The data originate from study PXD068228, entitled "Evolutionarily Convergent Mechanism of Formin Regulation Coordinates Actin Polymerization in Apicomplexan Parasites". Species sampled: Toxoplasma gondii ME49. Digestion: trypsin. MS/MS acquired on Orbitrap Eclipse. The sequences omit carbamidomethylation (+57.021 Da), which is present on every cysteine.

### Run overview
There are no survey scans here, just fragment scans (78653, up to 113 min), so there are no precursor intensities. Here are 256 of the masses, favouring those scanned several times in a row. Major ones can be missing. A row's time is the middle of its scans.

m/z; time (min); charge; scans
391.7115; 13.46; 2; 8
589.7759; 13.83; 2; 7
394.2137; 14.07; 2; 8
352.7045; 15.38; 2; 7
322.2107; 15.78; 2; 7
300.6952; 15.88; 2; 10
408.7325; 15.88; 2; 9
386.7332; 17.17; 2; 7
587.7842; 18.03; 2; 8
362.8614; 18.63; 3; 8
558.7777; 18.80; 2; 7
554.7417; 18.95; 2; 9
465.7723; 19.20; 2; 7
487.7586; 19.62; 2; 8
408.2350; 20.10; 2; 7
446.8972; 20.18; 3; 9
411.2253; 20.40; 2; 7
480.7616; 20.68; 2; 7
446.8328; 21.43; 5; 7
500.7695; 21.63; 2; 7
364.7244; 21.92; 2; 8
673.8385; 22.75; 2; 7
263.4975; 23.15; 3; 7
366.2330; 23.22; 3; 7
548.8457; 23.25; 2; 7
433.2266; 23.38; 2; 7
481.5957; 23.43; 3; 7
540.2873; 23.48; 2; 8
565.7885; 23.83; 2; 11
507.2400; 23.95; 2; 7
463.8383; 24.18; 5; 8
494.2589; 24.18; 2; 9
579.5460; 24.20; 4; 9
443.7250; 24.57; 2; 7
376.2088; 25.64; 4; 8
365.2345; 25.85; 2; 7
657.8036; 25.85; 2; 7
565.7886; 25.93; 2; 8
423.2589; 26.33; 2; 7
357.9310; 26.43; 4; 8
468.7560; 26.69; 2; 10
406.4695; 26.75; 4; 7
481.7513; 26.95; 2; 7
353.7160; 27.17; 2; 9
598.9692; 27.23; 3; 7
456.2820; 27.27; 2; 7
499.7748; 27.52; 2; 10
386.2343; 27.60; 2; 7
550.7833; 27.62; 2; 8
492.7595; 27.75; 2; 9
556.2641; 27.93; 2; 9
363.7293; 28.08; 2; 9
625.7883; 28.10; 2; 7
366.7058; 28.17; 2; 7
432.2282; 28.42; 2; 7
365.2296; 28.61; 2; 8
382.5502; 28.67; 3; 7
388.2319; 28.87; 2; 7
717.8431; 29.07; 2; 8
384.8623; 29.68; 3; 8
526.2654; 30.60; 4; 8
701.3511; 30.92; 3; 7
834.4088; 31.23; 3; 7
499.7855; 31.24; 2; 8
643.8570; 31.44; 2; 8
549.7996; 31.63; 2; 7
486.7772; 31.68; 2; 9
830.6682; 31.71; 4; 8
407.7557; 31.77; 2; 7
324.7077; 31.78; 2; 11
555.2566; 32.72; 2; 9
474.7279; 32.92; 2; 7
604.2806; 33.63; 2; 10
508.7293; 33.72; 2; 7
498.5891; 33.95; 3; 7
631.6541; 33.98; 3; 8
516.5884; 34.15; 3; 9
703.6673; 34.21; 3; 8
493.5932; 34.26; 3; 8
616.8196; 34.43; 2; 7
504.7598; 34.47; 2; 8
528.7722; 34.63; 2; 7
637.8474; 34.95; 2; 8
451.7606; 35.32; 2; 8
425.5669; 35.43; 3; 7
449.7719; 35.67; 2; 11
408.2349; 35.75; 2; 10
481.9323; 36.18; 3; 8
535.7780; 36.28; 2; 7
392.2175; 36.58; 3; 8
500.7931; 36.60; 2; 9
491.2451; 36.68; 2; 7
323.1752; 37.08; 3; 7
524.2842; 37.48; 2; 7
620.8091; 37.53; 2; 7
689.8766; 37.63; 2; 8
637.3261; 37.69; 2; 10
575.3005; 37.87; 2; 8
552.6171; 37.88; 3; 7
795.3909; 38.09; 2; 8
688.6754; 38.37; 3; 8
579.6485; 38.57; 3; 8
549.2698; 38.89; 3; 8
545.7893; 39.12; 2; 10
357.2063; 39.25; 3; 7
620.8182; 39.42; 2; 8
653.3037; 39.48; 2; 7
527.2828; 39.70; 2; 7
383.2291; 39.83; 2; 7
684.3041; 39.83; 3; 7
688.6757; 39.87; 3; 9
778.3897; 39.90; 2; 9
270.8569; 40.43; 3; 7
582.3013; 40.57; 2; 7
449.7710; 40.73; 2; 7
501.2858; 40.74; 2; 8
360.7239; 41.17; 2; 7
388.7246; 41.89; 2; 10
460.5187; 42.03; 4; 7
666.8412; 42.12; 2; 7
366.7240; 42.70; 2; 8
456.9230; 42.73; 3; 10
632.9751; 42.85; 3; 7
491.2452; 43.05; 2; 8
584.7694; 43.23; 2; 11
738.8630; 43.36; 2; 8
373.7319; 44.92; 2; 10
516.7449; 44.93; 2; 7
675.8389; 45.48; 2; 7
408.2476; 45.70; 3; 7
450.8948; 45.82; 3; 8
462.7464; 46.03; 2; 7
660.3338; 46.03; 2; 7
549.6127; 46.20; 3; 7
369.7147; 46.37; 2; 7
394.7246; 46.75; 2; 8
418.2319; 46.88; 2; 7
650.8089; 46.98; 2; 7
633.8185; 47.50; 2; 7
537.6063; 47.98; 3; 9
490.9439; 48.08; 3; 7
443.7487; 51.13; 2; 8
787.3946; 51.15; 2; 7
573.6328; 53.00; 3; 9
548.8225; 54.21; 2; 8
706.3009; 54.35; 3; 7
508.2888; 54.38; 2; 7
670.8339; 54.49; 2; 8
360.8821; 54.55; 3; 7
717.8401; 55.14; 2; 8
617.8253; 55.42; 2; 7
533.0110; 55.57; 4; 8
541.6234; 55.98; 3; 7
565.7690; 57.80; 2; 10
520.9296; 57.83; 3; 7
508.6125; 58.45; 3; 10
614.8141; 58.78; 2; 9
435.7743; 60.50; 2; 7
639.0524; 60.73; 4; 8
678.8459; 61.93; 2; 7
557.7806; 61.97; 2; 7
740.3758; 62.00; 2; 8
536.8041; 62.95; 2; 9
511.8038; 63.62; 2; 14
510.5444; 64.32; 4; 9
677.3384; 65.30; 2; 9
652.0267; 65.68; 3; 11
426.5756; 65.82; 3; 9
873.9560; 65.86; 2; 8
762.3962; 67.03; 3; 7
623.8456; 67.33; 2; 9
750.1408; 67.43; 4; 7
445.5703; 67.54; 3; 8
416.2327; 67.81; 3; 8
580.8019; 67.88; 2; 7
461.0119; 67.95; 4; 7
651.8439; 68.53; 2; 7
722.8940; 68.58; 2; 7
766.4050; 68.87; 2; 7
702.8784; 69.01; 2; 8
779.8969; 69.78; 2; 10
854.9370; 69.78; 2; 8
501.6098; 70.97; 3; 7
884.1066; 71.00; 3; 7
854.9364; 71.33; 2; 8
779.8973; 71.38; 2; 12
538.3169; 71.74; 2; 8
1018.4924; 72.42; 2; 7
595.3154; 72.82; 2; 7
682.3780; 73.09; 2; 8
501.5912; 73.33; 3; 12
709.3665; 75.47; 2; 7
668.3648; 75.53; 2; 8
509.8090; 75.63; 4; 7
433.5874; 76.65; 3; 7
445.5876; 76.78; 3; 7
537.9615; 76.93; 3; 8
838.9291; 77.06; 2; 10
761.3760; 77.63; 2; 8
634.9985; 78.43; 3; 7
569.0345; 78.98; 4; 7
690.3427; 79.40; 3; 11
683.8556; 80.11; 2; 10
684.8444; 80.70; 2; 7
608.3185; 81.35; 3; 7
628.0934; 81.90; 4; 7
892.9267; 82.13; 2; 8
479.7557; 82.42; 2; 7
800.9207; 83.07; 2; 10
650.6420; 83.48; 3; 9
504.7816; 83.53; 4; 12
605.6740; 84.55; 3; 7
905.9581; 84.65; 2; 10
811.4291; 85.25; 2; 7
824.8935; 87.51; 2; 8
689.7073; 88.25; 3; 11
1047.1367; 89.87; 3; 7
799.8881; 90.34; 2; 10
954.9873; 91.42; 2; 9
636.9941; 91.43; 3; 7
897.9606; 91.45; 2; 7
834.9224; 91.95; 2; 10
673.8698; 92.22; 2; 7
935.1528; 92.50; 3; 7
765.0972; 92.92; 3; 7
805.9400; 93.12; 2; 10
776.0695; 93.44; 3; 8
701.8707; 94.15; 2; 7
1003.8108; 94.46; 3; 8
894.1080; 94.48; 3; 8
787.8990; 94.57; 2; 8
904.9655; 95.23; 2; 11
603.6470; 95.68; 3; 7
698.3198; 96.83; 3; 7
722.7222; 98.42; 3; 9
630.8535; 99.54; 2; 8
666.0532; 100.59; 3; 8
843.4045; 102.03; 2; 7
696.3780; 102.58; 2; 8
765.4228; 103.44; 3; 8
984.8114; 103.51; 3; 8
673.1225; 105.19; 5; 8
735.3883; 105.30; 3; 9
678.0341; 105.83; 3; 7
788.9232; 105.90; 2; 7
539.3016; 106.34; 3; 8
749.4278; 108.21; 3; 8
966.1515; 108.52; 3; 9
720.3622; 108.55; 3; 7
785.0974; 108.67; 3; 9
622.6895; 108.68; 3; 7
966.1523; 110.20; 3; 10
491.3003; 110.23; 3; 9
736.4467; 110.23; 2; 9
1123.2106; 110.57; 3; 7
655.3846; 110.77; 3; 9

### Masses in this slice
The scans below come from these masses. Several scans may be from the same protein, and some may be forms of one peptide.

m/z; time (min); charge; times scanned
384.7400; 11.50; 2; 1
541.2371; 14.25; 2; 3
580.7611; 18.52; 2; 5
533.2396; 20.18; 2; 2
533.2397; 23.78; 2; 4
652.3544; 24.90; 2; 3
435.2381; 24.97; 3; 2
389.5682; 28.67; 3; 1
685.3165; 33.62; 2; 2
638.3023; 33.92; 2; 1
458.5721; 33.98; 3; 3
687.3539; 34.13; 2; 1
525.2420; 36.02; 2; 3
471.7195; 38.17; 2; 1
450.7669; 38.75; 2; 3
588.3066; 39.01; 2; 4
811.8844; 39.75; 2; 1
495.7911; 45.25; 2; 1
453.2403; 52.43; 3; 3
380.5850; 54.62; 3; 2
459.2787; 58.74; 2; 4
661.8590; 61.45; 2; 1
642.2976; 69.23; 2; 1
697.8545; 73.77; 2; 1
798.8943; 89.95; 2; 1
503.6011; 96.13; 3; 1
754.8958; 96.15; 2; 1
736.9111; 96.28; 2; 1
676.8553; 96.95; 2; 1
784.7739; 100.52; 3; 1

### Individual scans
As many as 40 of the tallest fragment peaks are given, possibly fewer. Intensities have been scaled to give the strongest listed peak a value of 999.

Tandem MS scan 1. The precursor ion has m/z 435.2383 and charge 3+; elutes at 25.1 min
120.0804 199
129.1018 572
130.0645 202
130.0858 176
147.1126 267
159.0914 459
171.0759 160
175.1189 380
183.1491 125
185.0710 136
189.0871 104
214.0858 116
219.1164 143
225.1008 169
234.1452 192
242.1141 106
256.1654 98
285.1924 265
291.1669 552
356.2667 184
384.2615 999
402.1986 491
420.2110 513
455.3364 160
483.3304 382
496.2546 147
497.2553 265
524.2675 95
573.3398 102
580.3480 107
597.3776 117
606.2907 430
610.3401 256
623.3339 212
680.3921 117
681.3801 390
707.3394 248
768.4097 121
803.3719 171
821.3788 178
Fragment matches: 129.1018 -> y1-H2O; 130.0858 -> y1-NH3; 147.1126 -> y1; 159.0914 -> imm W; 234.1452 -> y2; 256.1654 -> int. GVV; 285.1924 -> b3; 291.1669 -> y3; 356.2667 -> a4; 384.2615 -> b4; 402.1986 -> y4-H2O; 420.2110 -> y4; 455.3364 -> a5; 483.3304 -> b5; 580.3480 -> b6-NH3; 597.3776 -> b6; 606.2907 -> y5; 707.3394 -> y6; 803.3719 -> y7-H2O; 821.3788 -> y7
Proposed peptide: KGVVVNTWEGSK
Conf.: 99%
Competing matches: n/a

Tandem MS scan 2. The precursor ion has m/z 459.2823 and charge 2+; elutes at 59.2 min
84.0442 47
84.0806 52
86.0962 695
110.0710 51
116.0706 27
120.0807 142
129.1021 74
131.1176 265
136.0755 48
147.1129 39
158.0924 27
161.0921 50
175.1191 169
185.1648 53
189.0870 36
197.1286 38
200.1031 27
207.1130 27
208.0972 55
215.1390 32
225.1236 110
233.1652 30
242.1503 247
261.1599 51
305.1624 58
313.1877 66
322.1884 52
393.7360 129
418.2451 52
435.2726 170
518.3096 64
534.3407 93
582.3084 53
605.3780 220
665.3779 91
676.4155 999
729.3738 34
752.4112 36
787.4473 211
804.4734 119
Fragment matches: 84.0442 -> imm Q-NH3; 86.0962 -> imm L/I; 120.0807 -> imm F; 158.0924 -> y1-NH3; 175.1191 -> y1; 200.1031 -> int. QA; 225.1236 -> b2-NH3; 233.1652 -> int. LF-CO; 242.1503 -> b2; 261.1599 -> int. LF; 305.1624 -> y2-NH3; 313.1877 -> b3; 322.1884 -> y2; 418.2451 -> y3-NH3; 435.2726 -> y3; 534.3407 -> y4; 605.3780 -> y5; 676.4155 -> y6; 787.4473 -> y7-NH3; 804.4734 -> y7
Proposed peptide: LQAAVLFR
Conf.: 99%
Competing matches: n/a

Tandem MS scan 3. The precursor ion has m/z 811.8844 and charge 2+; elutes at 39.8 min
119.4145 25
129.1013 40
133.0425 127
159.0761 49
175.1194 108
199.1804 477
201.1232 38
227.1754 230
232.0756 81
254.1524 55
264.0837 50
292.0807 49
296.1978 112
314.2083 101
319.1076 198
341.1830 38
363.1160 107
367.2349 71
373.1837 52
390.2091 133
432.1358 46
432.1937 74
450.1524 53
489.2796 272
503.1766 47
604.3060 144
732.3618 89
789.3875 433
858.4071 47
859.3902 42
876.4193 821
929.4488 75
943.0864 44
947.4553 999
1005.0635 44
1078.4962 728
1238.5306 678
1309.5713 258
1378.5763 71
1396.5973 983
Fragment matches: 133.0425 -> imm C(cam); 159.0761 -> int. SA; 175.1194 -> y1; 199.1804 -> a2; 201.1232 -> int. IS; 227.1754 -> b2; 232.0756 -> int. AC; 264.0837 -> int. CM-CO; 292.0807 -> int. CM; 296.1978 -> b3-H2O; 314.2083 -> b3; 319.1076 -> int. SAC; 363.1160 -> int. ACM; 367.2349 -> b4-H2O; 373.1837 -> y3-NH3; 390.2091 -> y3; 432.1937 -> int. ISAC; 489.2796 -> y4; 604.3060 -> y5; 732.3618 -> y6; 789.3875 -> y7; 858.4071 -> y8-H2O; 859.3902 -> y8-NH3; 876.4193 -> y8; 929.4488 -> y9-H2O; 947.4553 -> y9; 1078.4962 -> y10; 1238.5306 -> y11; 1309.5713 -> y12; 1378.5763 -> y13-H2O; 1396.5973 -> y13
Proposed peptide: IISACMASGQDVNTR
Conf.: 99%
Competing matches: n/a

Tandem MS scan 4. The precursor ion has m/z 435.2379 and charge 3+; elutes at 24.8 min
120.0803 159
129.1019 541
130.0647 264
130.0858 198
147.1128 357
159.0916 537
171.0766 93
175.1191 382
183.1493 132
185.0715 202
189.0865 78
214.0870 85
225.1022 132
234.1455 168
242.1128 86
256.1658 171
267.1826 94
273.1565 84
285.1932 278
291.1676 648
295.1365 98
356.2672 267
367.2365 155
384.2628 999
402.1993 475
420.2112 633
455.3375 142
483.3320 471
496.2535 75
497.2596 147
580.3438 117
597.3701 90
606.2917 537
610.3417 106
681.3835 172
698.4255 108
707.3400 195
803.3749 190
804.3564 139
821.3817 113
Same precursor as scan 1 and at about the same time. The peaks in common include that scan's b6, y1, y2, y3, y4, y5, y6 and y7.
Fragment matches: 129.1019 -> y1-H2O; 130.0858 -> y1-NH3; 147.1128 -> y1; 159.0916 -> imm W; 234.1455 -> y2; 256.1658 -> int. GVV; 267.1826 -> b3-H2O; 273.1565 -> y3-H2O; 285.1932 -> b3; 291.1676 -> y3; 295.1365 -> y5-NH3++; 356.2672 -> a4; 367.2365 -> b4-NH3; 384.2628 -> b4; 402.1993 -> y4-H2O; 420.2112 -> y4; 455.3375 -> a5; 483.3320 -> b5; 580.3438 -> b6-NH3; 597.3701 -> b6; 606.2917 -> y5; 698.4255 -> b7; 707.3400 -> y6; 803.3749 -> y7-H2O; 804.3564 -> y7-NH3; 821.3817 -> y7
Proposed peptide: KGVVVNTWEGSK
Conf.: 99%
Competing matches: n/a

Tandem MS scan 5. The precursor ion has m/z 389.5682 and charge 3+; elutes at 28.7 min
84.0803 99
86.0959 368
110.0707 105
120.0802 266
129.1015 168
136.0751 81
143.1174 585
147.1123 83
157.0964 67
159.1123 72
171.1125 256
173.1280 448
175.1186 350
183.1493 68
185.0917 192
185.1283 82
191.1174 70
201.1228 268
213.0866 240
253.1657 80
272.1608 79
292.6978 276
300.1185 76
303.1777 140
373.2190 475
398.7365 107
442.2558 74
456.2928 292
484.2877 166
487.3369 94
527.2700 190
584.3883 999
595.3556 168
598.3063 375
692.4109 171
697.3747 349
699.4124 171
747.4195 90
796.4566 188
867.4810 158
Fragment matches: 84.0803 -> imm K-NH3; 86.0959 -> imm L/I; 129.1015 -> y1-H2O; 143.1174 -> a2; 147.1123 -> y1; 171.1125 -> b2; 292.6978 -> y5++; 300.1185 -> int. SPD; 398.7365 -> y7++; 442.2558 -> y8++; 487.3369 -> y4; 584.3883 -> y5; 699.4124 -> y6; 796.4566 -> y7
Proposed peptide: AVISPDPALRK
Conf.: 99%
Competing matches: n/a

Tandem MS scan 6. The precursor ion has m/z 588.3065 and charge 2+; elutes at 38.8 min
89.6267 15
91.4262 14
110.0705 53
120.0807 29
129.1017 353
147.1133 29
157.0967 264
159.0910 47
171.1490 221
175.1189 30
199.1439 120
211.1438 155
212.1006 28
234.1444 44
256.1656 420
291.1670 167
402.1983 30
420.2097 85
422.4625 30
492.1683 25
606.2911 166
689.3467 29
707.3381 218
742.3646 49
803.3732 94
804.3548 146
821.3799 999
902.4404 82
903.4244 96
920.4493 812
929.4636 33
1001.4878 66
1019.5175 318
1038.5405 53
Relative to scan 4, the neutral mass is about 128.09 Da lighter. Shared peaks include scan 4's y1, y2, y3, y4, y5, y6 and y7. Moved by the same mass: that scan's b3 to 157.0967 (b2 here), b4 to 256.1656 (b3 here).
Fragment matches: 129.1017 -> a2; 147.1133 -> y1; 157.0967 -> b2; 159.0910 -> imm W; 171.1490 -> int. VV-CO; 199.1439 -> int. VV; 234.1444 -> y2; 256.1656 -> b3; 291.1670 -> y3; 402.1983 -> y4-H2O; 420.2097 -> y4; 606.2911 -> y5; 707.3381 -> y6; 803.3732 -> y7-H2O; 804.3548 -> y7-NH3; 821.3799 -> y7; 902.4404 -> y8-H2O; 903.4244 -> y8-NH3; 920.4493 -> y8; 1019.5175 -> y9
Proposed peptide: GVVVNTWEGSK
Conf.: 99%
Competing matches: n/a

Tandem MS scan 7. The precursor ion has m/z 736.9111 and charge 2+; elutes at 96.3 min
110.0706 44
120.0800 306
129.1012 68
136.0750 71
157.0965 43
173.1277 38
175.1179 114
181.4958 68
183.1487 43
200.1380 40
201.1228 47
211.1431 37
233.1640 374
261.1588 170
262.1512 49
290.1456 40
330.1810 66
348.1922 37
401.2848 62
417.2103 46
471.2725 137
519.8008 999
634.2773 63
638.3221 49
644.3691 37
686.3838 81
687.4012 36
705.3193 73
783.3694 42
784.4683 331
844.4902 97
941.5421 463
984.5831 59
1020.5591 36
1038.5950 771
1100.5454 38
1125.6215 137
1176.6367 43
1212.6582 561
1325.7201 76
Fragment matches: 120.0800 -> imm F; 173.1277 -> int. LS-CO; 175.1179 -> y1; 201.1228 -> int. LS; 233.1640 -> a2; 261.1588 -> b2; 330.1810 -> b3-H2O; 348.1922 -> b3; 401.2848 -> y3; 417.2103 -> b4-H2O; 471.2725 -> y8++; 519.8008 -> y9++; 644.3691 -> y5; 844.4902 -> y7; 941.5421 -> y8; 1038.5950 -> y9; 1125.6215 -> y10; 1212.6582 -> y11; 1325.7201 -> y12
Proposed peptide: FLSSPPSLQDLLR
Conf.: 99%
Competing matches: n/a

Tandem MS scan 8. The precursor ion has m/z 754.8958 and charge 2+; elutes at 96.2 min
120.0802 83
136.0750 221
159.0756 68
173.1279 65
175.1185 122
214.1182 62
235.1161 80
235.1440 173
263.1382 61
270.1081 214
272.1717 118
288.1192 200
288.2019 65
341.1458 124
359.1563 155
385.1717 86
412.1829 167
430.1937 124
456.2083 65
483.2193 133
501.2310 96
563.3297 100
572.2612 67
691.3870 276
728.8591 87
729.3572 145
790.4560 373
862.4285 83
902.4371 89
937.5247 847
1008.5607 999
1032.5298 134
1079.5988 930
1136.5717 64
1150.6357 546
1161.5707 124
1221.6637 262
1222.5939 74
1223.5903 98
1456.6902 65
Fragment matches: 120.0802 -> imm F; 159.0756 -> b2; 175.1185 -> y1; 214.1182 -> int. AAA; 270.1081 -> b3-H2O; 288.1192 -> b3; 288.2019 -> y2; 341.1458 -> b4-H2O; 359.1563 -> b4; 412.1829 -> b5-H2O; 430.1937 -> b5; 483.2193 -> b6-H2O; 501.2310 -> b6; 563.3297 -> y4; 572.2612 -> b7; 691.3870 -> y5; 790.4560 -> y6; 937.5247 -> y7; 1008.5607 -> y8; 1079.5988 -> y9; 1150.6357 -> y10; 1221.6637 -> y11
Proposed peptide: ASEAAAAFVQQFLR
Conf.: 99%
Competing matches: n/a

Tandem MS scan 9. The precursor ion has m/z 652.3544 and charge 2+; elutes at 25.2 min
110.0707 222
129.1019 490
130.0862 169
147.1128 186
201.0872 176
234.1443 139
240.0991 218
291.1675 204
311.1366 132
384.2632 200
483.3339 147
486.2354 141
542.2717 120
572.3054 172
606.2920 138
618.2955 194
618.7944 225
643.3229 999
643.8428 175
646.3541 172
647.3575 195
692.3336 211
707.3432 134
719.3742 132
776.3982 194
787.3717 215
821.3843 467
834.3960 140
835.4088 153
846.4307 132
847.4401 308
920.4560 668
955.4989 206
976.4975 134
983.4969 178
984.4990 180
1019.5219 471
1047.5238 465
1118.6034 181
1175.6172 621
The same neutral mass as scan 1, at another charge and at about the same time. The peaks in common include that scan's b4, b5, y1, y2, y3, y5, y6 and y7.
Fragment matches: 129.1019 -> y1-H2O; 130.0862 -> y1-NH3; 147.1128 -> y1; 234.1443 -> y2; 291.1675 -> y3; 384.2632 -> b4; 483.3339 -> b5; 606.2920 -> y5; 643.8428 -> p-NH3++; 707.3432 -> y6; 821.3843 -> y7; 920.4560 -> y8; 1019.5219 -> y9; 1118.6034 -> y10; 1175.6172 -> y11
Proposed peptide: KGVVVNTWEGSK
Conf.: 99%
Competing matches: n/a

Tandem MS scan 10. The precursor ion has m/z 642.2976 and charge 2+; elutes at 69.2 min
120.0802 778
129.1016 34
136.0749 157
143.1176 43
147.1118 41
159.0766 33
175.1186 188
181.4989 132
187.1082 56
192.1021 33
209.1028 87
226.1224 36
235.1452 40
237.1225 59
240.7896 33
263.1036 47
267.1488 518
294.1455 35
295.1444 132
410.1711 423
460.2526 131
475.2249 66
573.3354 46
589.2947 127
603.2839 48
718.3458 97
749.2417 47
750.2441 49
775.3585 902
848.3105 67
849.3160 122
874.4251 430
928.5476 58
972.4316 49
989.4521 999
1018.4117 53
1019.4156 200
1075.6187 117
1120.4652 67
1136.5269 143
Fragment matches: 120.0802 -> imm F; 175.1186 -> y1; 263.1036 -> int. FD; 267.1488 -> a2; 295.1444 -> b2; 410.1711 -> b3; 460.2526 -> y4; 589.2947 -> y5; 718.3458 -> y6; 775.3585 -> y7; 874.4251 -> y8; 972.4316 -> y9-NH3; 989.4521 -> y9; 1136.5269 -> y10
Proposed peptide: FFDVGEEGLDR
Conf.: 99%
Competing matches: n/a

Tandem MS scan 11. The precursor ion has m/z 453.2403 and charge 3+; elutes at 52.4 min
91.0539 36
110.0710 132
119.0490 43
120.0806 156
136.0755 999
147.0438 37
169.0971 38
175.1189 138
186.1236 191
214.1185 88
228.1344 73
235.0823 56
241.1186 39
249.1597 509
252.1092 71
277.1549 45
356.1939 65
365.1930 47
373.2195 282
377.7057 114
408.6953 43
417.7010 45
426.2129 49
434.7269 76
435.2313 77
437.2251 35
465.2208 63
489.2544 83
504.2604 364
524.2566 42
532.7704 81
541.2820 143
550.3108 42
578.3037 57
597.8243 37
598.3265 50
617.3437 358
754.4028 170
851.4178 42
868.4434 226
Fragment matches: 110.0710 -> imm H; 136.0755 -> imm Y; 175.1189 -> y1; 186.1236 -> int. NV-CO; 214.1185 -> int. NV; 228.1344 -> int. IN; 249.1597 -> a2; 252.1092 -> int. NH; 277.1549 -> b2; 356.1939 -> y3-NH3; 365.1930 -> int. NHL; 373.2195 -> y3; 377.7057 -> y6++; 426.2129 -> y7-NH3++; 434.7269 -> y7++; 435.2313 -> y7++ iso1; 465.2208 -> int. NVNH; 504.2604 -> y4; 532.7704 -> b9-H2O++; 541.2820 -> y9++; 597.8243 -> y10++; 598.3265 -> y10++ iso1; 617.3437 -> y5; 754.4028 -> y6; 851.4178 -> y7-NH3; 868.4434 -> y7
Proposed peptide: YINVNHLMPTR
Conf.: 99%
Competing matches: n/a

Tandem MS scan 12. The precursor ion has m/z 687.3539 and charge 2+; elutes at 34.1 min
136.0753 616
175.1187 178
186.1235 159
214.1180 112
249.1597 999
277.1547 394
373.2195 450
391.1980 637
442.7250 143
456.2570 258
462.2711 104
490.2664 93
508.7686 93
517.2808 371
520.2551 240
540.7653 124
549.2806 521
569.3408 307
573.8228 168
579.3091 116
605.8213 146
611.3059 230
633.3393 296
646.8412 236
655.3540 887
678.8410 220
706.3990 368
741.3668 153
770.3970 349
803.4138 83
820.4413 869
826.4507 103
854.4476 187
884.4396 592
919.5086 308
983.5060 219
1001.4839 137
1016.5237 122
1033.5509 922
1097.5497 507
Against scan 11, this peptide measures about 15.99 Da heavier. Shared peaks include that scan's b2, y1 and y3. Moved by the same mass, divided by the ion's charge: scan 11's y4 to 520.2551, y5 to 633.3393, y6 to 770.3970, y7 to 884.4396, y7++ to 442.7250.
Fragment matches: 136.0753 -> imm Y; 175.1187 -> y1; 186.1235 -> int. NV-CO; 214.1180 -> int. NV; 249.1597 -> a2; 277.1547 -> b2; 373.2195 -> y3; 391.1980 -> b3; 442.7250 -> y7++; 456.2570 -> y4-CH4SO; 462.2711 -> a4; 490.2664 -> b4; 517.2808 -> y9-CH4SO++; 520.2551 -> y4; 540.7653 -> b9-H2O++; 549.2806 -> y9++; 569.3408 -> y5-CH4SO; 573.8228 -> y10-CH4SO++; 605.8213 -> y10++; 633.3393 -> y5; 655.3540 -> p-CH4SO++; 678.8410 -> p-NH3++; 706.3990 -> y6-CH4SO; 741.3668 -> b6; 770.3970 -> y6; 820.4413 -> y7-CH4SO; 826.4507 -> a7; 854.4476 -> b7; 884.4396 -> y7; 919.5086 -> y8-CH4SO; 983.5060 -> y8; 1001.4839 -> b8; 1033.5509 -> y9-CH4SO; 1097.5497 -> y9
Proposed peptide: YINVNHLM(+15.99)PTR
Conf.: 99%
Competing matches: n/a

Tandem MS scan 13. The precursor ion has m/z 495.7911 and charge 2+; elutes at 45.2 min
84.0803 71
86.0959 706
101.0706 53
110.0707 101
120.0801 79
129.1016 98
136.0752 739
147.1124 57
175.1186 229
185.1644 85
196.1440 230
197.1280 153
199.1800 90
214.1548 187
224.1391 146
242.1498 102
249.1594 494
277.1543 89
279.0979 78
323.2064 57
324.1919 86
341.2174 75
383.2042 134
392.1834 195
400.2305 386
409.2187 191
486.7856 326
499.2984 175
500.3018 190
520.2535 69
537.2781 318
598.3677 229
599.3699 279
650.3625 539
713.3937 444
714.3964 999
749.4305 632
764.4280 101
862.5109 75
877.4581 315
Fragment matches: 86.0959 -> imm L/I; 101.0706 -> a1; 136.0752 -> imm Y; 175.1186 -> y1; 214.1548 -> a2; 224.1391 -> b2-H2O; 242.1498 -> b2; 323.2064 -> b3-H2O; 324.1919 -> b3-NH3; 341.2174 -> b3; 409.2187 -> y3; 486.7856 -> p-H2O++; 520.2535 -> y4-NH3; 537.2781 -> y4; 650.3625 -> y5; 749.4305 -> y6; 862.5109 -> y7
Proposed peptide: QLVLQYAR
Conf.: 99%
Competing matches: n/a
Likely also present: LYDVVPGAR (2+, m/z 495.27): 277.1543 -> b2; 392.1834 -> b3; 400.2305 -> y4; 499.2984 -> y5; 598.3677 -> y6; 713.3937 -> y7

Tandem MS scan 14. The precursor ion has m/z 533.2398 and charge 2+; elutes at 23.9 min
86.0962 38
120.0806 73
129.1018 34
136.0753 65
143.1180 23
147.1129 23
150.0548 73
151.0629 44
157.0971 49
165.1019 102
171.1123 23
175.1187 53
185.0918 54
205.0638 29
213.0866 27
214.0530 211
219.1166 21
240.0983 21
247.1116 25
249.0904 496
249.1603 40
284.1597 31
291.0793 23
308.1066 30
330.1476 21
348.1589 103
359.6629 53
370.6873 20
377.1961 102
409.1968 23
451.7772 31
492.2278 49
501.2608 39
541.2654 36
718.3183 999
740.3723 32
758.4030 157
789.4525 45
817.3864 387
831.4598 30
Fragment matches: 175.1187 -> y1; 185.0918 -> b2-CH4SO; 219.1166 -> int. M(+15.99)V-CO; 247.1116 -> int. M(+15.99)V; 249.0904 -> b2; 284.1597 -> b3-CH4SO; 330.1476 -> b3-H2O; 348.1589 -> b3; 359.6629 -> y6++; 377.1961 -> y3; 409.1968 -> y7++; 492.2278 -> y4; 718.3183 -> y6; 817.3864 -> y7
Proposed peptide: TM(+15.99)VPEDAMR
Conf.: 99%
Competing matches: n/a

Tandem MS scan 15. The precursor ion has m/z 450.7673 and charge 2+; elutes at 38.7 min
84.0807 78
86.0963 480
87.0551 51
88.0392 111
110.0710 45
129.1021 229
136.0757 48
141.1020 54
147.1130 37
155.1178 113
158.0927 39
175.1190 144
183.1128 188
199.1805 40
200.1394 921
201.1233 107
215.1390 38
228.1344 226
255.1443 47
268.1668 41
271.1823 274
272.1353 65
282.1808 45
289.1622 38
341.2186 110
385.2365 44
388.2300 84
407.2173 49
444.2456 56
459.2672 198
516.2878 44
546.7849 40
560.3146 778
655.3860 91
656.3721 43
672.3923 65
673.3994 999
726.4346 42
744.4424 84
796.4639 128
Fragment matches: 86.0963 -> imm L/I; 87.0551 -> a1; 158.0927 -> y1-NH3; 175.1190 -> y1; 200.1394 -> a2; 215.1390 -> int. LT; 228.1344 -> b2; 272.1353 -> y2-NH3; 289.1622 -> y2; 341.2186 -> b3; 385.2365 -> y7-NH3++; 388.2300 -> y3; 459.2672 -> y4; 560.3146 -> y5; 655.3860 -> y6-H2O; 656.3721 -> y6-NH3; 673.3994 -> y6
Proposed peptide: NLLTAVNR
Conf.: 99%
Competing matches: n/a

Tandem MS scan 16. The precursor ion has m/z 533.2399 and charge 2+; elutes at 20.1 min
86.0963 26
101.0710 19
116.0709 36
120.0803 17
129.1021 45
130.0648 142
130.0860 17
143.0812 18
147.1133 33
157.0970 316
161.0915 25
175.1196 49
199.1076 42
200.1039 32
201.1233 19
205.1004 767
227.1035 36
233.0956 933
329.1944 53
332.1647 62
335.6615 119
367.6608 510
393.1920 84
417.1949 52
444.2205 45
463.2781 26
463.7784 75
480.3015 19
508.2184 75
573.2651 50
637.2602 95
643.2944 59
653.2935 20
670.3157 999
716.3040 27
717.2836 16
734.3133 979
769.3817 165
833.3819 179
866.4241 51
Fragment matches: 175.1196 -> y1; 199.1076 -> int. PE-CO; 205.1004 -> a2; 227.1035 -> int. PE; 233.0956 -> b2; 329.1944 -> y3-CH4SO; 332.1647 -> b3; 335.6615 -> y6-CH4SO++; 367.6608 -> y6++; 393.1920 -> y3; 417.1949 -> y7++; 444.2205 -> y4-CH4SO; 508.2184 -> y4; 573.2651 -> y5-CH4SO; 637.2602 -> y5; 670.3157 -> y6-CH4SO; 716.3040 -> y6-H2O; 717.2836 -> y6-NH3; 734.3133 -> y6; 769.3817 -> y7-CH4SO; 833.3819 -> y7
Proposed peptide: TMVPEDAM(+15.99)R
Conf.: 99%
Competing matches: n/a

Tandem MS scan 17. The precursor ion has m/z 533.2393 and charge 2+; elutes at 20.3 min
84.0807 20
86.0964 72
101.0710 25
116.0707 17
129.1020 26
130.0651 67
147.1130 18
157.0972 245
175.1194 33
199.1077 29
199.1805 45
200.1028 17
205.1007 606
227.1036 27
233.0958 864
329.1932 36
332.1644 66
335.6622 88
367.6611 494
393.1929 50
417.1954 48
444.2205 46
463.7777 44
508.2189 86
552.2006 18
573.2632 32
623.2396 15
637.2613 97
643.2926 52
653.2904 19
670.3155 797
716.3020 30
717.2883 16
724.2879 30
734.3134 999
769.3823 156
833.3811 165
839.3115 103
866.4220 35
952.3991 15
The same precursor as scan 16 and at about the same time. The peaks in common include that scan's y1, y3, y4, y5, y6, y6++, y7 and y7++.
Fragment matches: 175.1194 -> y1; 199.1077 -> int. PE-CO; 205.1007 -> a2; 227.1036 -> int. PE; 233.0958 -> b2; 329.1932 -> y3-CH4SO; 332.1644 -> b3; 335.6622 -> y6-CH4SO++; 367.6611 -> y6++; 393.1929 -> y3; 417.1954 -> y7++; 444.2205 -> y4-CH4SO; 508.2189 -> y4; 573.2632 -> y5-CH4SO; 637.2613 -> y5; 670.3155 -> y6-CH4SO; 716.3020 -> y6-H2O; 717.2883 -> y6-NH3; 734.3134 -> y6; 769.3823 -> y7-CH4SO; 833.3811 -> y7
Proposed peptide: TMVPEDAM(+15.99)R
Conf.: 99%
Competing matches: n/a

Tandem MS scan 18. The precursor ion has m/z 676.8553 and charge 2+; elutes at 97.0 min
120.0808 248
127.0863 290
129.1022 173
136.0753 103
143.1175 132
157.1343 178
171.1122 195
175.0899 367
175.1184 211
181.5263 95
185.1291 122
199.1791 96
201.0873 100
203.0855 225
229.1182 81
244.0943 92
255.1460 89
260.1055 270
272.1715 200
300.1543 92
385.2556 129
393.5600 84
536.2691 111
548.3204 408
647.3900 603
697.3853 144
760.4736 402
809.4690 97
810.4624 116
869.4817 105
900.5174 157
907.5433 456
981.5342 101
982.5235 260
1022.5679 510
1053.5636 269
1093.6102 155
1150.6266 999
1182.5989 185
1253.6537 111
Fragment matches: 120.0808 -> imm F; 136.0753 -> imm Y; 175.0899 -> a2; 175.1184 -> y1; 203.0855 -> b2; 244.0943 -> int. GAD; 255.1460 -> y2-NH3; 260.1055 -> b3; 272.1715 -> y2; 385.2556 -> y3; 548.3204 -> y4; 647.3900 -> y5; 760.4736 -> y6; 907.5433 -> y7; 1022.5679 -> y8; 1093.6102 -> y9; 1150.6266 -> y10
Proposed peptide: AMGADFLVYLPR
Conf.: 99%
Competing matches: n/a

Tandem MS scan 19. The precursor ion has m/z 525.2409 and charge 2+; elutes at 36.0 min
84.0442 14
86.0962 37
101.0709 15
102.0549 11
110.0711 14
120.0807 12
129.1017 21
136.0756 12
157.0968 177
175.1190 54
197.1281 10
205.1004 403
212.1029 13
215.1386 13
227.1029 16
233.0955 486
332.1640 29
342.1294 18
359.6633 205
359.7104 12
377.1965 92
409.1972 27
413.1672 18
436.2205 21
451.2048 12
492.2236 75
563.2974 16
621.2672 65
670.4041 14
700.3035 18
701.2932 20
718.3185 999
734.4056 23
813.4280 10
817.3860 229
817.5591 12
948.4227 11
Relative to scan 17, the neutral mass is about 16.00 Da lighter. Shared peaks include that scan's b2, b3 and y1. Shifted by that mass, divided by the ion's charge: that scan's y3 to 377.1965, y4 to 492.2236, y5 to 621.2672, y6 to 718.3185, y6++ to 359.6633.
Fragment matches: 84.0442 -> imm E-H2O; 102.0549 -> imm E; 175.1190 -> y1; 197.1281 -> int. VP; 205.1004 -> a2; 227.1029 -> int. PE; 233.0955 -> b2; 332.1640 -> b3; 342.1294 -> int. PED; 359.6633 -> y6++; 377.1965 -> y3; 409.1972 -> y7++; 413.1672 -> int. PEDA; 492.2236 -> y4; 621.2672 -> y5; 700.3035 -> y6-H2O; 701.2932 -> y6-NH3; 718.3185 -> y6; 817.3860 -> y7; 948.4227 -> y8
Proposed peptide: TMVPEDAMR
Conf.: 99%
Competing matches: n/a

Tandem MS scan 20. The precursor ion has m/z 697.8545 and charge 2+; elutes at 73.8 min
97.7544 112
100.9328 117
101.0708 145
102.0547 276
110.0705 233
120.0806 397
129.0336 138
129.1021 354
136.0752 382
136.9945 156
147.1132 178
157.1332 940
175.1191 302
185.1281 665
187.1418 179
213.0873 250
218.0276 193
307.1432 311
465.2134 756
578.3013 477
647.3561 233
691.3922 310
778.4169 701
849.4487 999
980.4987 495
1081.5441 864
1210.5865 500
Fragment matches: 102.0547 -> imm E; 129.1021 -> y1-H2O; 147.1132 -> y1; 157.1332 -> a2; 185.1281 -> b2; 307.1432 -> y2; 465.2134 -> y4; 578.3013 -> y5; 691.3922 -> y6; 778.4169 -> y7; 849.4487 -> y8; 980.4987 -> y9; 1081.5441 -> y10; 1210.5865 -> y11
Proposed peptide: ALETMASLIGTCK
Conf.: 99%
Competing matches: n/a

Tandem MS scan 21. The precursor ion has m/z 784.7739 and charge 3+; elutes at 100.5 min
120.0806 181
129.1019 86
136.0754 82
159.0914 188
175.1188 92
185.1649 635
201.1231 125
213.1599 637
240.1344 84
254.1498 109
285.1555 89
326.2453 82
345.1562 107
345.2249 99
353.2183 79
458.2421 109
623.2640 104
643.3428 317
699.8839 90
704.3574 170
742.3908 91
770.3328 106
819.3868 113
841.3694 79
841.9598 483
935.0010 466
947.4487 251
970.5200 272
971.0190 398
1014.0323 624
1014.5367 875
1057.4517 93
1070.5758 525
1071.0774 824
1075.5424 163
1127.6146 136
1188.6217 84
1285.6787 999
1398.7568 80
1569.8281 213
Fragment matches: 159.0914 -> imm W; 175.1188 -> y1; 185.1649 -> a2; 201.1231 -> int. LS; 213.1599 -> b2; 285.1555 -> int. LGN; 326.2453 -> b3; 345.1562 -> int. SAW; 345.2249 -> y3; 458.2421 -> int. LSAW; 643.3428 -> y11++; 699.8839 -> y12++; 704.3574 -> y6; 819.3868 -> y7; 841.9598 -> y15++; 935.0010 -> y16++; 947.4487 -> y8; 970.5200 -> y17++; 971.0190 -> y17++ iso1; 1014.0323 -> y18++; 1014.5367 -> y18++ iso1; 1070.5758 -> y19++; 1071.0774 -> y19++ iso1; 1075.5424 -> y9; 1188.6217 -> y10; 1285.6787 -> y11; 1398.7568 -> y12; 1569.8281 -> y14
Proposed peptide: VLLSAWLGNLPLKQDETEGLR
Conf.: 90%
Competing matches: n/a

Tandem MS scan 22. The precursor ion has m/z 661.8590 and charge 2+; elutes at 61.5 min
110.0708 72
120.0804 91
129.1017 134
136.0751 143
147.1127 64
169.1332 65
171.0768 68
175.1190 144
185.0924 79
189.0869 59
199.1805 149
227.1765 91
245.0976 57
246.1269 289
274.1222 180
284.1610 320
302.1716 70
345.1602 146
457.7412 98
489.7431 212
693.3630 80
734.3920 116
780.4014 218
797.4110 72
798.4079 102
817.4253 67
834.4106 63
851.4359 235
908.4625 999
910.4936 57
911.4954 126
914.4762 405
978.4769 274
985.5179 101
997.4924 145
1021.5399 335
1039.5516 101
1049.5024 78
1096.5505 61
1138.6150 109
Fragment matches: 120.0804 -> imm F; 171.0768 -> b2-H2O; 175.1190 -> y1; 189.0869 -> b2; 199.1805 -> int. LL-CO; 227.1765 -> int. LL; 284.1610 -> b3-H2O; 302.1716 -> b3; 693.3630 -> y6; 780.4014 -> y7; 797.4110 -> b9-H2O; 798.4079 -> b9-NH3; 834.4106 -> y8-NH3; 851.4359 -> y8; 908.4625 -> y9; 1021.5399 -> y10
Proposed peptide: STLLGASNASFVR
Conf.: 99%
Competing matches: n/a

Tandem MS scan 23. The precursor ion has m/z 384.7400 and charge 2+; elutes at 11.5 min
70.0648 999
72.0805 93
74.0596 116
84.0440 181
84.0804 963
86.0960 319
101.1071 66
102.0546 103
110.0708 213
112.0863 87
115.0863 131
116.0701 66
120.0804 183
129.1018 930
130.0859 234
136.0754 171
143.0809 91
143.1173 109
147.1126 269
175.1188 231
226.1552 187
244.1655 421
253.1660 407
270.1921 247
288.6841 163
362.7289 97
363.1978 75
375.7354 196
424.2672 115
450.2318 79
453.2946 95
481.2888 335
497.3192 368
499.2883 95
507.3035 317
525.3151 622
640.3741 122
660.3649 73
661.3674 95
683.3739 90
Fragment matches: 70.0648 -> imm P; 74.0596 -> imm T; 84.0804 -> imm K-NH3; 86.0960 -> imm L/I; 101.1071 -> imm K; 112.0863 -> imm R-NH3; 129.1018 -> y1-H2O; 130.0859 -> y1-NH3; 147.1126 -> y1; 226.1552 -> y2-H2O; 244.1655 -> y2; 253.1660 -> b2-NH3; 270.1921 -> b2; 375.7354 -> p-H2O++; 424.2672 -> b4; 497.3192 -> a5; 499.2883 -> y5; 507.3035 -> b5-H2O; 525.3151 -> b5
Proposed peptide: IRPGTPK
Conf.: 99%
Competing matches: n/a

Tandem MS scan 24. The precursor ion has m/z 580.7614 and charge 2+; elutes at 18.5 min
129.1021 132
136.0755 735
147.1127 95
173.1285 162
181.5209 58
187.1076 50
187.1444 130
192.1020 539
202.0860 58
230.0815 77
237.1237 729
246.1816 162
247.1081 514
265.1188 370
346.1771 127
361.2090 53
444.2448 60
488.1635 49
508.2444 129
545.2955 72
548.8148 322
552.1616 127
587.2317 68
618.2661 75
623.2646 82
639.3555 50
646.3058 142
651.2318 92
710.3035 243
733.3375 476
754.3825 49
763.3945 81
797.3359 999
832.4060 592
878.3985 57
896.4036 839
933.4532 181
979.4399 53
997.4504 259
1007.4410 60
Fragment matches: 129.1021 -> y1-H2O; 136.0755 -> imm Y; 147.1127 -> y1; 187.1076 -> int. VS; 237.1237 -> a2; 246.1816 -> y2; 247.1081 -> b2-H2O; 265.1188 -> b2; 346.1771 -> b3-H2O; 361.2090 -> y3; 444.2448 -> y4-CH4SO; 508.2444 -> y4; 646.3058 -> y6-CH4SO; 710.3035 -> y6; 733.3375 -> y7-CH4SO; 797.3359 -> y7; 832.4060 -> y8-CH4SO; 878.3985 -> y8-H2O; 896.4036 -> y8; 933.4532 -> y9-CH4SO; 979.4399 -> y9-H2O; 997.4504 -> y9
Proposed peptide: YTVSSDM(+15.99)DVK
Conf.: 99%
Competing matches: n/a

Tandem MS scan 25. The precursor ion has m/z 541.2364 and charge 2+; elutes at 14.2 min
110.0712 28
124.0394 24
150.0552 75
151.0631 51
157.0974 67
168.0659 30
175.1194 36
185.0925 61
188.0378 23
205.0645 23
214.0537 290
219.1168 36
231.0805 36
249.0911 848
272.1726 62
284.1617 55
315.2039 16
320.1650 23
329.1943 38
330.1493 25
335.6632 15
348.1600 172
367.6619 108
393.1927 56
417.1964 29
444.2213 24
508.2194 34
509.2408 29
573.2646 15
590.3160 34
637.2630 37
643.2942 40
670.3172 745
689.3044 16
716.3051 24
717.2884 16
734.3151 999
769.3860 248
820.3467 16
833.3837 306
Relative to scan 16, this peptide measures about 15.99 Da heavier. The peaks in common include that scan's y1, y3, y4, y5, y6, y6++, y7 and y7++. Shifted by that mass: that scan's b2 to 249.0911, b3 to 348.1600.
Fragment matches: 175.1194 -> y1; 185.0925 -> b2-CH4SO; 231.0805 -> b2-H2O; 249.0911 -> b2; 284.1617 -> b3-CH4SO; 320.1650 -> a3; 329.1943 -> y3-CH4SO; 330.1493 -> b3-H2O; 335.6632 -> y6-CH4SO++; 348.1600 -> b3; 367.6619 -> y6++; 393.1927 -> y3; 417.1964 -> y7++; 444.2213 -> y4-CH4SO; 508.2194 -> y4; 509.2408 -> p-CH4SO++; 573.2646 -> y5-CH4SO; 637.2630 -> y5; 670.3172 -> y6-CH4SO; 716.3051 -> y6-H2O; 717.2884 -> y6-NH3; 734.3151 -> y6; 769.3860 -> y7-CH4SO; 833.3837 -> y7
Proposed peptide: TM(+15.99)VPEDAM(+15.99)R
Conf.: 99%
Competing matches: n/a

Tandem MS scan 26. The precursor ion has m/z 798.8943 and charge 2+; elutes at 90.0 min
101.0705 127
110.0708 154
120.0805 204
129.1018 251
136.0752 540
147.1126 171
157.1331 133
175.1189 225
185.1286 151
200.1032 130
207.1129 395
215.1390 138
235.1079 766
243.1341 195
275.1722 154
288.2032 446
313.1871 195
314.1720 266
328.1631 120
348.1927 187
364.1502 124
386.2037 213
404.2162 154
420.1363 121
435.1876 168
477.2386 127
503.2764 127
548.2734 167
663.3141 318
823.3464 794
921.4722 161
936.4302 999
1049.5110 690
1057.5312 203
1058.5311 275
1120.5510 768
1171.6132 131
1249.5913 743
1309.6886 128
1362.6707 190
Fragment matches: 101.0705 -> imm Q; 129.1018 -> y1-H2O; 136.0752 -> imm Y; 147.1126 -> y1; 157.1331 -> int. AI-CO; 185.1286 -> int. AI; 207.1129 -> a2; 215.1390 -> int. IE-CO; 235.1079 -> b2; 243.1341 -> int. IE; 275.1722 -> y2; 314.1720 -> int. AIE; 348.1927 -> b3; 386.2037 -> y3-H2O; 404.2162 -> y3; 420.1363 -> int. CCV; 477.2386 -> b4; 548.2734 -> b5; 663.3141 -> y5; 823.3464 -> y6; 936.4302 -> y7; 1049.5110 -> y8; 1120.5510 -> y9; 1249.5913 -> y10; 1362.6707 -> y11
Proposed peptide: YAIEALLCCVEQK
Conf.: 99%
Competing matches: n/a

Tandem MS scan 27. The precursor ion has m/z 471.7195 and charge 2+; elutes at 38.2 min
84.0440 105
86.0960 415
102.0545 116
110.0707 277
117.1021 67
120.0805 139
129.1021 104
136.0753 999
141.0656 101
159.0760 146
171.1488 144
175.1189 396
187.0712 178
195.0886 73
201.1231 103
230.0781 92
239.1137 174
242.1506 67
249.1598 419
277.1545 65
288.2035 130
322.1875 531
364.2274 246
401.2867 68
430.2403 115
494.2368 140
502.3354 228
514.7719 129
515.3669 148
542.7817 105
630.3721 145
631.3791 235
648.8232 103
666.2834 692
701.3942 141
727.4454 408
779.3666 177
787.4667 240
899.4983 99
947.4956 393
Fragment matches: 86.0960 -> imm L/I; 120.0805 -> imm F; 136.0753 -> imm Y; 175.1189 -> y1; 230.0781 -> int. GDG; 249.1598 -> a2; 277.1545 -> b2; 322.1875 -> y2; 494.2368 -> y4; 666.2834 -> y6; 779.3666 -> y7
Proposed peptide: YLGDGDFR
Conf.: 99%
Competing matches: n/a

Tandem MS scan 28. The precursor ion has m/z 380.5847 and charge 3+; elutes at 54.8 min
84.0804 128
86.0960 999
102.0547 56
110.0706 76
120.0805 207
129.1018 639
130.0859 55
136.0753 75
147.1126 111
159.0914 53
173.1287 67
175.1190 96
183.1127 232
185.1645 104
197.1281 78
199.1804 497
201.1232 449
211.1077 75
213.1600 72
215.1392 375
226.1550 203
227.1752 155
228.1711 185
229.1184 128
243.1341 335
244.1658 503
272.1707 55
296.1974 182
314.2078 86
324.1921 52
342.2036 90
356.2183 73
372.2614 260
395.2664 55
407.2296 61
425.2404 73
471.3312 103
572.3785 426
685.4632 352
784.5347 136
Fragment matches: 84.0804 -> imm K-NH3; 86.0960 -> imm L/I; 102.0547 -> imm E; 129.1018 -> y1-H2O; 130.0859 -> y1-NH3; 147.1126 -> y1; 173.1287 -> int. TV-CO; 183.1127 -> int. TV-H2O; 185.1645 -> int. VL-CO; 197.1281 -> int. LT-H2O; 199.1804 -> a2; 201.1232 -> int. TV; 211.1077 -> int. EV-H2O; 213.1600 -> int. VL; 215.1392 -> int. LT; 226.1550 -> y2-H2O; 227.1752 -> b2; 228.1711 -> int. VK; 229.1184 -> int. EV; 243.1341 -> int. LE; 244.1658 -> y2; 296.1974 -> int. VLT-H2O; 314.2078 -> int. VLT; 324.1921 -> int. LEV-H2O; 342.2036 -> int. LEV; 356.2183 -> b3; 372.2614 -> y3; 471.3312 -> y4; 572.3785 -> y5; 685.4632 -> y6; 784.5347 -> y7
Proposed peptide: LLEVLTVKPK
Conf.: 99%
Competing matches: n/a

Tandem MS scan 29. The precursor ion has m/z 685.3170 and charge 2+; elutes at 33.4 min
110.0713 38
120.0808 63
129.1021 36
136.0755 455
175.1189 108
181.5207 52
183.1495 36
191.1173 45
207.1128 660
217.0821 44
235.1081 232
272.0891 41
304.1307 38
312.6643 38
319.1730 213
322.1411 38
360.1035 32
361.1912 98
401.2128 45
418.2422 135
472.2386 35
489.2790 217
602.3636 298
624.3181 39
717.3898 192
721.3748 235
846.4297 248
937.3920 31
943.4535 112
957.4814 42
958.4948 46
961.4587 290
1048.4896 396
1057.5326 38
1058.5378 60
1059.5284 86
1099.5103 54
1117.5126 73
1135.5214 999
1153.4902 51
Fragment matches: 136.0755 -> imm Y; 175.1189 -> y1; 207.1128 -> a2; 235.1081 -> b2; 304.1307 -> b3-H2O; 319.1730 -> y3; 322.1411 -> b3; 360.1035 -> int. DED; 401.2128 -> y4-NH3; 418.2422 -> y4; 489.2790 -> y5; 602.3636 -> y6; 717.3898 -> y7; 846.4297 -> y8; 943.4535 -> y9-H2O; 961.4587 -> y9; 1048.4896 -> y10; 1117.5126 -> y11-H2O; 1135.5214 -> y11
Proposed peptide: AYSSDEDLAVGSR
Conf.: 99%
Competing matches: n/a

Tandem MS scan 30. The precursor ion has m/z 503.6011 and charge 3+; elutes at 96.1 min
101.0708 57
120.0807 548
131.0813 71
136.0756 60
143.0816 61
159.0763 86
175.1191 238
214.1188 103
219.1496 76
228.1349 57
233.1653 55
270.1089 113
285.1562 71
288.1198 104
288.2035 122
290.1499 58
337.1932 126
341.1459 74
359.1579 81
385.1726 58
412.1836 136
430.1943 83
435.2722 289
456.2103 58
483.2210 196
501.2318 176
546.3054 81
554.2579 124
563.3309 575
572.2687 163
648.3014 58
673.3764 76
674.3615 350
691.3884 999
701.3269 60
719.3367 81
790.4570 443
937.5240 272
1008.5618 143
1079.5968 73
The same neutral mass as scan 8, at another charge and at about the same time. The peaks in common include that scan's y1, y2, y4, y5, y6, y7, y8 and y9.
Fragment matches: 101.0708 -> imm Q; 120.0807 -> imm F; 131.0813 -> a2; 143.0816 -> int. AA; 159.0763 -> b2; 175.1191 -> y1; 214.1188 -> int. AAA; 228.1349 -> int. VQ; 270.1089 -> b3-H2O; 285.1562 -> int. AAAA; 288.1198 -> b3; 288.2035 -> y2; 290.1499 -> int. AAF; 341.1459 -> b4-H2O; 359.1579 -> b4; 412.1836 -> b5-H2O; 430.1943 -> b5; 435.2722 -> y3; 483.2210 -> b6-H2O; 501.2318 -> b6; 546.3054 -> y4-NH3; 554.2579 -> b7-H2O; 563.3309 -> y4; 572.2687 -> b7; 674.3615 -> y5-NH3; 691.3884 -> y5; 701.3269 -> b8-H2O; 719.3367 -> b8; 790.4570 -> y6; 937.5240 -> y7; 1008.5618 -> y8; 1079.5968 -> y9
Proposed peptide: ASEAAAAFVQQFLR
Conf.: 99%
Competing matches: n/a

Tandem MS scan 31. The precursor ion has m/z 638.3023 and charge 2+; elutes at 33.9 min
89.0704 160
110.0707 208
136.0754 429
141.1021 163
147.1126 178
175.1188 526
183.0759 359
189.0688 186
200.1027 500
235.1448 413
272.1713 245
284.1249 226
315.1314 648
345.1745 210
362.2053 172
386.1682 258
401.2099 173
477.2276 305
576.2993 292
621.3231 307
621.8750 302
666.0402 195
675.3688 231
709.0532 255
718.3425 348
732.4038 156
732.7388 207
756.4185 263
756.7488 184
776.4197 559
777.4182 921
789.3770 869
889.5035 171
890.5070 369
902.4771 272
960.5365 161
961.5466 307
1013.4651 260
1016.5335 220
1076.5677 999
Fragment matches: 175.1188 -> y1; 189.0688 -> b2; 272.1713 -> y2; 401.2099 -> y3; 718.3425 -> y6; 789.3770 -> y7
Proposed peptide: GMANIATTDEPR
Conf.: 99%
Competing matches: n/a
Likely also present: AQDAITVVDQSK (2+, m/z 637.83): 147.1126 -> y1; 200.1027 -> b2; 315.1314 -> b3; 362.2053 -> y3; 386.1682 -> b4; 477.2276 -> y4; 576.2993 -> y5; 675.3688 -> y6; 889.5035 -> y8; 960.5365 -> y9

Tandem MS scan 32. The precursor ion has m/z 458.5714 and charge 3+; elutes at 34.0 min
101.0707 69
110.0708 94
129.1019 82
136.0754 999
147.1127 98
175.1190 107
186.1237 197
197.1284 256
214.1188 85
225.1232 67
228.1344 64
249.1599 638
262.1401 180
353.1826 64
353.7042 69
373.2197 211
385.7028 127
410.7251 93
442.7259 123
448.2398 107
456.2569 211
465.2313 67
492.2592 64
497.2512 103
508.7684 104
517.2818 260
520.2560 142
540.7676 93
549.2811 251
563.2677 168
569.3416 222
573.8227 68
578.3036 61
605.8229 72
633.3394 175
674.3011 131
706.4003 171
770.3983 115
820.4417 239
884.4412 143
Same neutral mass as scan 12, at another charge and at about the same time. Recurring here: that scan's y3, y4, y5, y6, y7, y7++, y9++ and y10++.
Fragment matches: 110.0708 -> imm H; 136.0754 -> imm Y; 175.1190 -> y1; 186.1237 -> int. NV-CO; 214.1188 -> int. NV; 228.1344 -> int. IN; 249.1599 -> a2; 353.7042 -> y6-CH4SO++; 373.2197 -> y3; 385.7028 -> y6++; 410.7251 -> y7-CH4SO++; 442.7259 -> y7++; 456.2569 -> y4-CH4SO; 492.2592 -> y8++; 517.2818 -> y9-CH4SO++; 520.2560 -> y4; 540.7676 -> b9-H2O++; 549.2811 -> y9++; 569.3416 -> y5-CH4SO; 573.8227 -> y10-CH4SO++; 605.8229 -> y10++; 633.3394 -> y5; 706.4003 -> y6-CH4SO; 770.3983 -> y6; 820.4417 -> y7-CH4SO; 884.4412 -> y7
Proposed peptide: YINVNHLM(+15.99)PTR
Conf.: 99%
Competing matches: n/a

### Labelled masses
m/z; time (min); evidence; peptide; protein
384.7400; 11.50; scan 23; IRPGTPK; HEAT repeat-containing protein (A0A125YUH4)
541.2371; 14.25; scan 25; TM(+15.99)VPEDAM(+15.99)R; Ribosomal protein RPL27 (A0A7J6K221)
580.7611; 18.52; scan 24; YTVSSDM(+15.99)DVK; Ribosomal protein RPL27 (A0A7J6K221)
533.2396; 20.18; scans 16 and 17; TMVPEDAM(+15.99)R; Ribosomal protein RPL27 (A0A7J6K221)
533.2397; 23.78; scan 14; TM(+15.99)VPEDAMR; Ribosomal protein RPL27 (A0A7J6K221)
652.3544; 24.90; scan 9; KGVVVNTWEGSK; Ribosomal protein RPL27 (A0A7J6K221)
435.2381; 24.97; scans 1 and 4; KGVVVNTWEGSK; Ribosomal protein RPL27 (A0A7J6K221)
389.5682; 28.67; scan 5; AVISPDPALRK; HEAT repeat-containing protein (A0A125YUH4)
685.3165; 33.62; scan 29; AYSSDEDLAVGSR; HEAT repeat-containing protein (A0A125YUH4)
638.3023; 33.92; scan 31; GMANIATTDEPR; ubiquitinyl hydrolase 1 (S8G806)
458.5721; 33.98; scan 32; YINVNHLM(+15.99)PTR; Ribosomal protein RPL27 (A0A7J6K221)
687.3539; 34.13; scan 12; YINVNHLM(+15.99)PTR; Ribosomal protein RPL27 (A0A7J6K221)
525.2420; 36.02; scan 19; TMVPEDAMR; Ribosomal protein RPL27 (A0A7J6K221)
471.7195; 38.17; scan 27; YLGDGDFR; HEAT repeat-containing protein (A0A125YUH4)
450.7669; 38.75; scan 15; NLLTAVNR; HEAT repeat-containing protein (A0A125YUH4)
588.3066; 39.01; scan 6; GVVVNTWEGSK; Ribosomal protein RPL27 (A0A7J6K221)
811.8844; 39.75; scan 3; IISACMASGQDVNTR; HEAT repeat-containing protein (A0A125YUH4)
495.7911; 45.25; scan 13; QLVLQYAR; HEAT repeat-containing protein (A0A125YUH4)
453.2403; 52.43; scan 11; YINVNHLMPTR; Ribosomal protein RPL27 (A0A7J6K221)
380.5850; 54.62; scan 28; LLEVLTVKPK; HEAT repeat-containing protein (A0A125YUH4)
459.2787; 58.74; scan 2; LQAAVLFR; HEAT repeat-containing protein (A0A125YUH4)
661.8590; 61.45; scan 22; STLLGASNASFVR; ubiquitinyl hydrolase 1 (S8G806)
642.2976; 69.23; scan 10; FFDVGEEGLDR; HEAT repeat-containing protein (A0A125YUH4)
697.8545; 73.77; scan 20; ALETMASLIGTCK; HEAT repeat-containing protein (A0A125YUH4)
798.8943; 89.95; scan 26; YAIEALLCCVEQK; HEAT repeat-containing protein (A0A125YUH4)
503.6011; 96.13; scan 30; ASEAAAAFVQQFLR; HEAT repeat-containing protein (A0A125YUH4)
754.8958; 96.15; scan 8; ASEAAAAFVQQFLR; HEAT repeat-containing protein (A0A125YUH4)
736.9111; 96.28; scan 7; FLSSPPSLQDLLR; ubiquitinyl hydrolase 1 (S8G806)
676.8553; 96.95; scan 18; AMGADFLVYLPR; HEAT repeat-containing protein (A0A125YUH4)
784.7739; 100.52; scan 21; VLLSAWLGNLPLKQDETEGLR; HEAT repeat-containing protein (A0A125YUH4)

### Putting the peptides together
- Scans 1, 4, 6, 9, 11, 12, 14, 16, 17, 19, 24, 25 and 32: 5 peptides of Ribosomal protein RPL27 (TGRH88_068330, A0A7J6K221). These scans cover residues 22-33 and 73-102 of its 146 residues.
- Scans 2, 3, 5, 8, 10, 13, 15, 18, 20, 21, 23, 26, 27, 28, 29 and 30: 15 peptides of HEAT repeat-containing protein (TGME49_229180, A0A125YUH4). These scans cover residues 12-22, 57-64, 173-187, 353-365, 410-420, 424-436, 495-502, 580-586, 713-724, 729-738, 829-849, 1000-1013, 1089-1096 and 1134-1154 of its 1238 residues.
- Scans 7, 22 and 31: 3 peptides of ubiquitinyl hydrolase 1 (TGME49_288510, S8G806). These scans cover residues 721-733, 1048-1059 and 1284-1296 of its 1328 residues.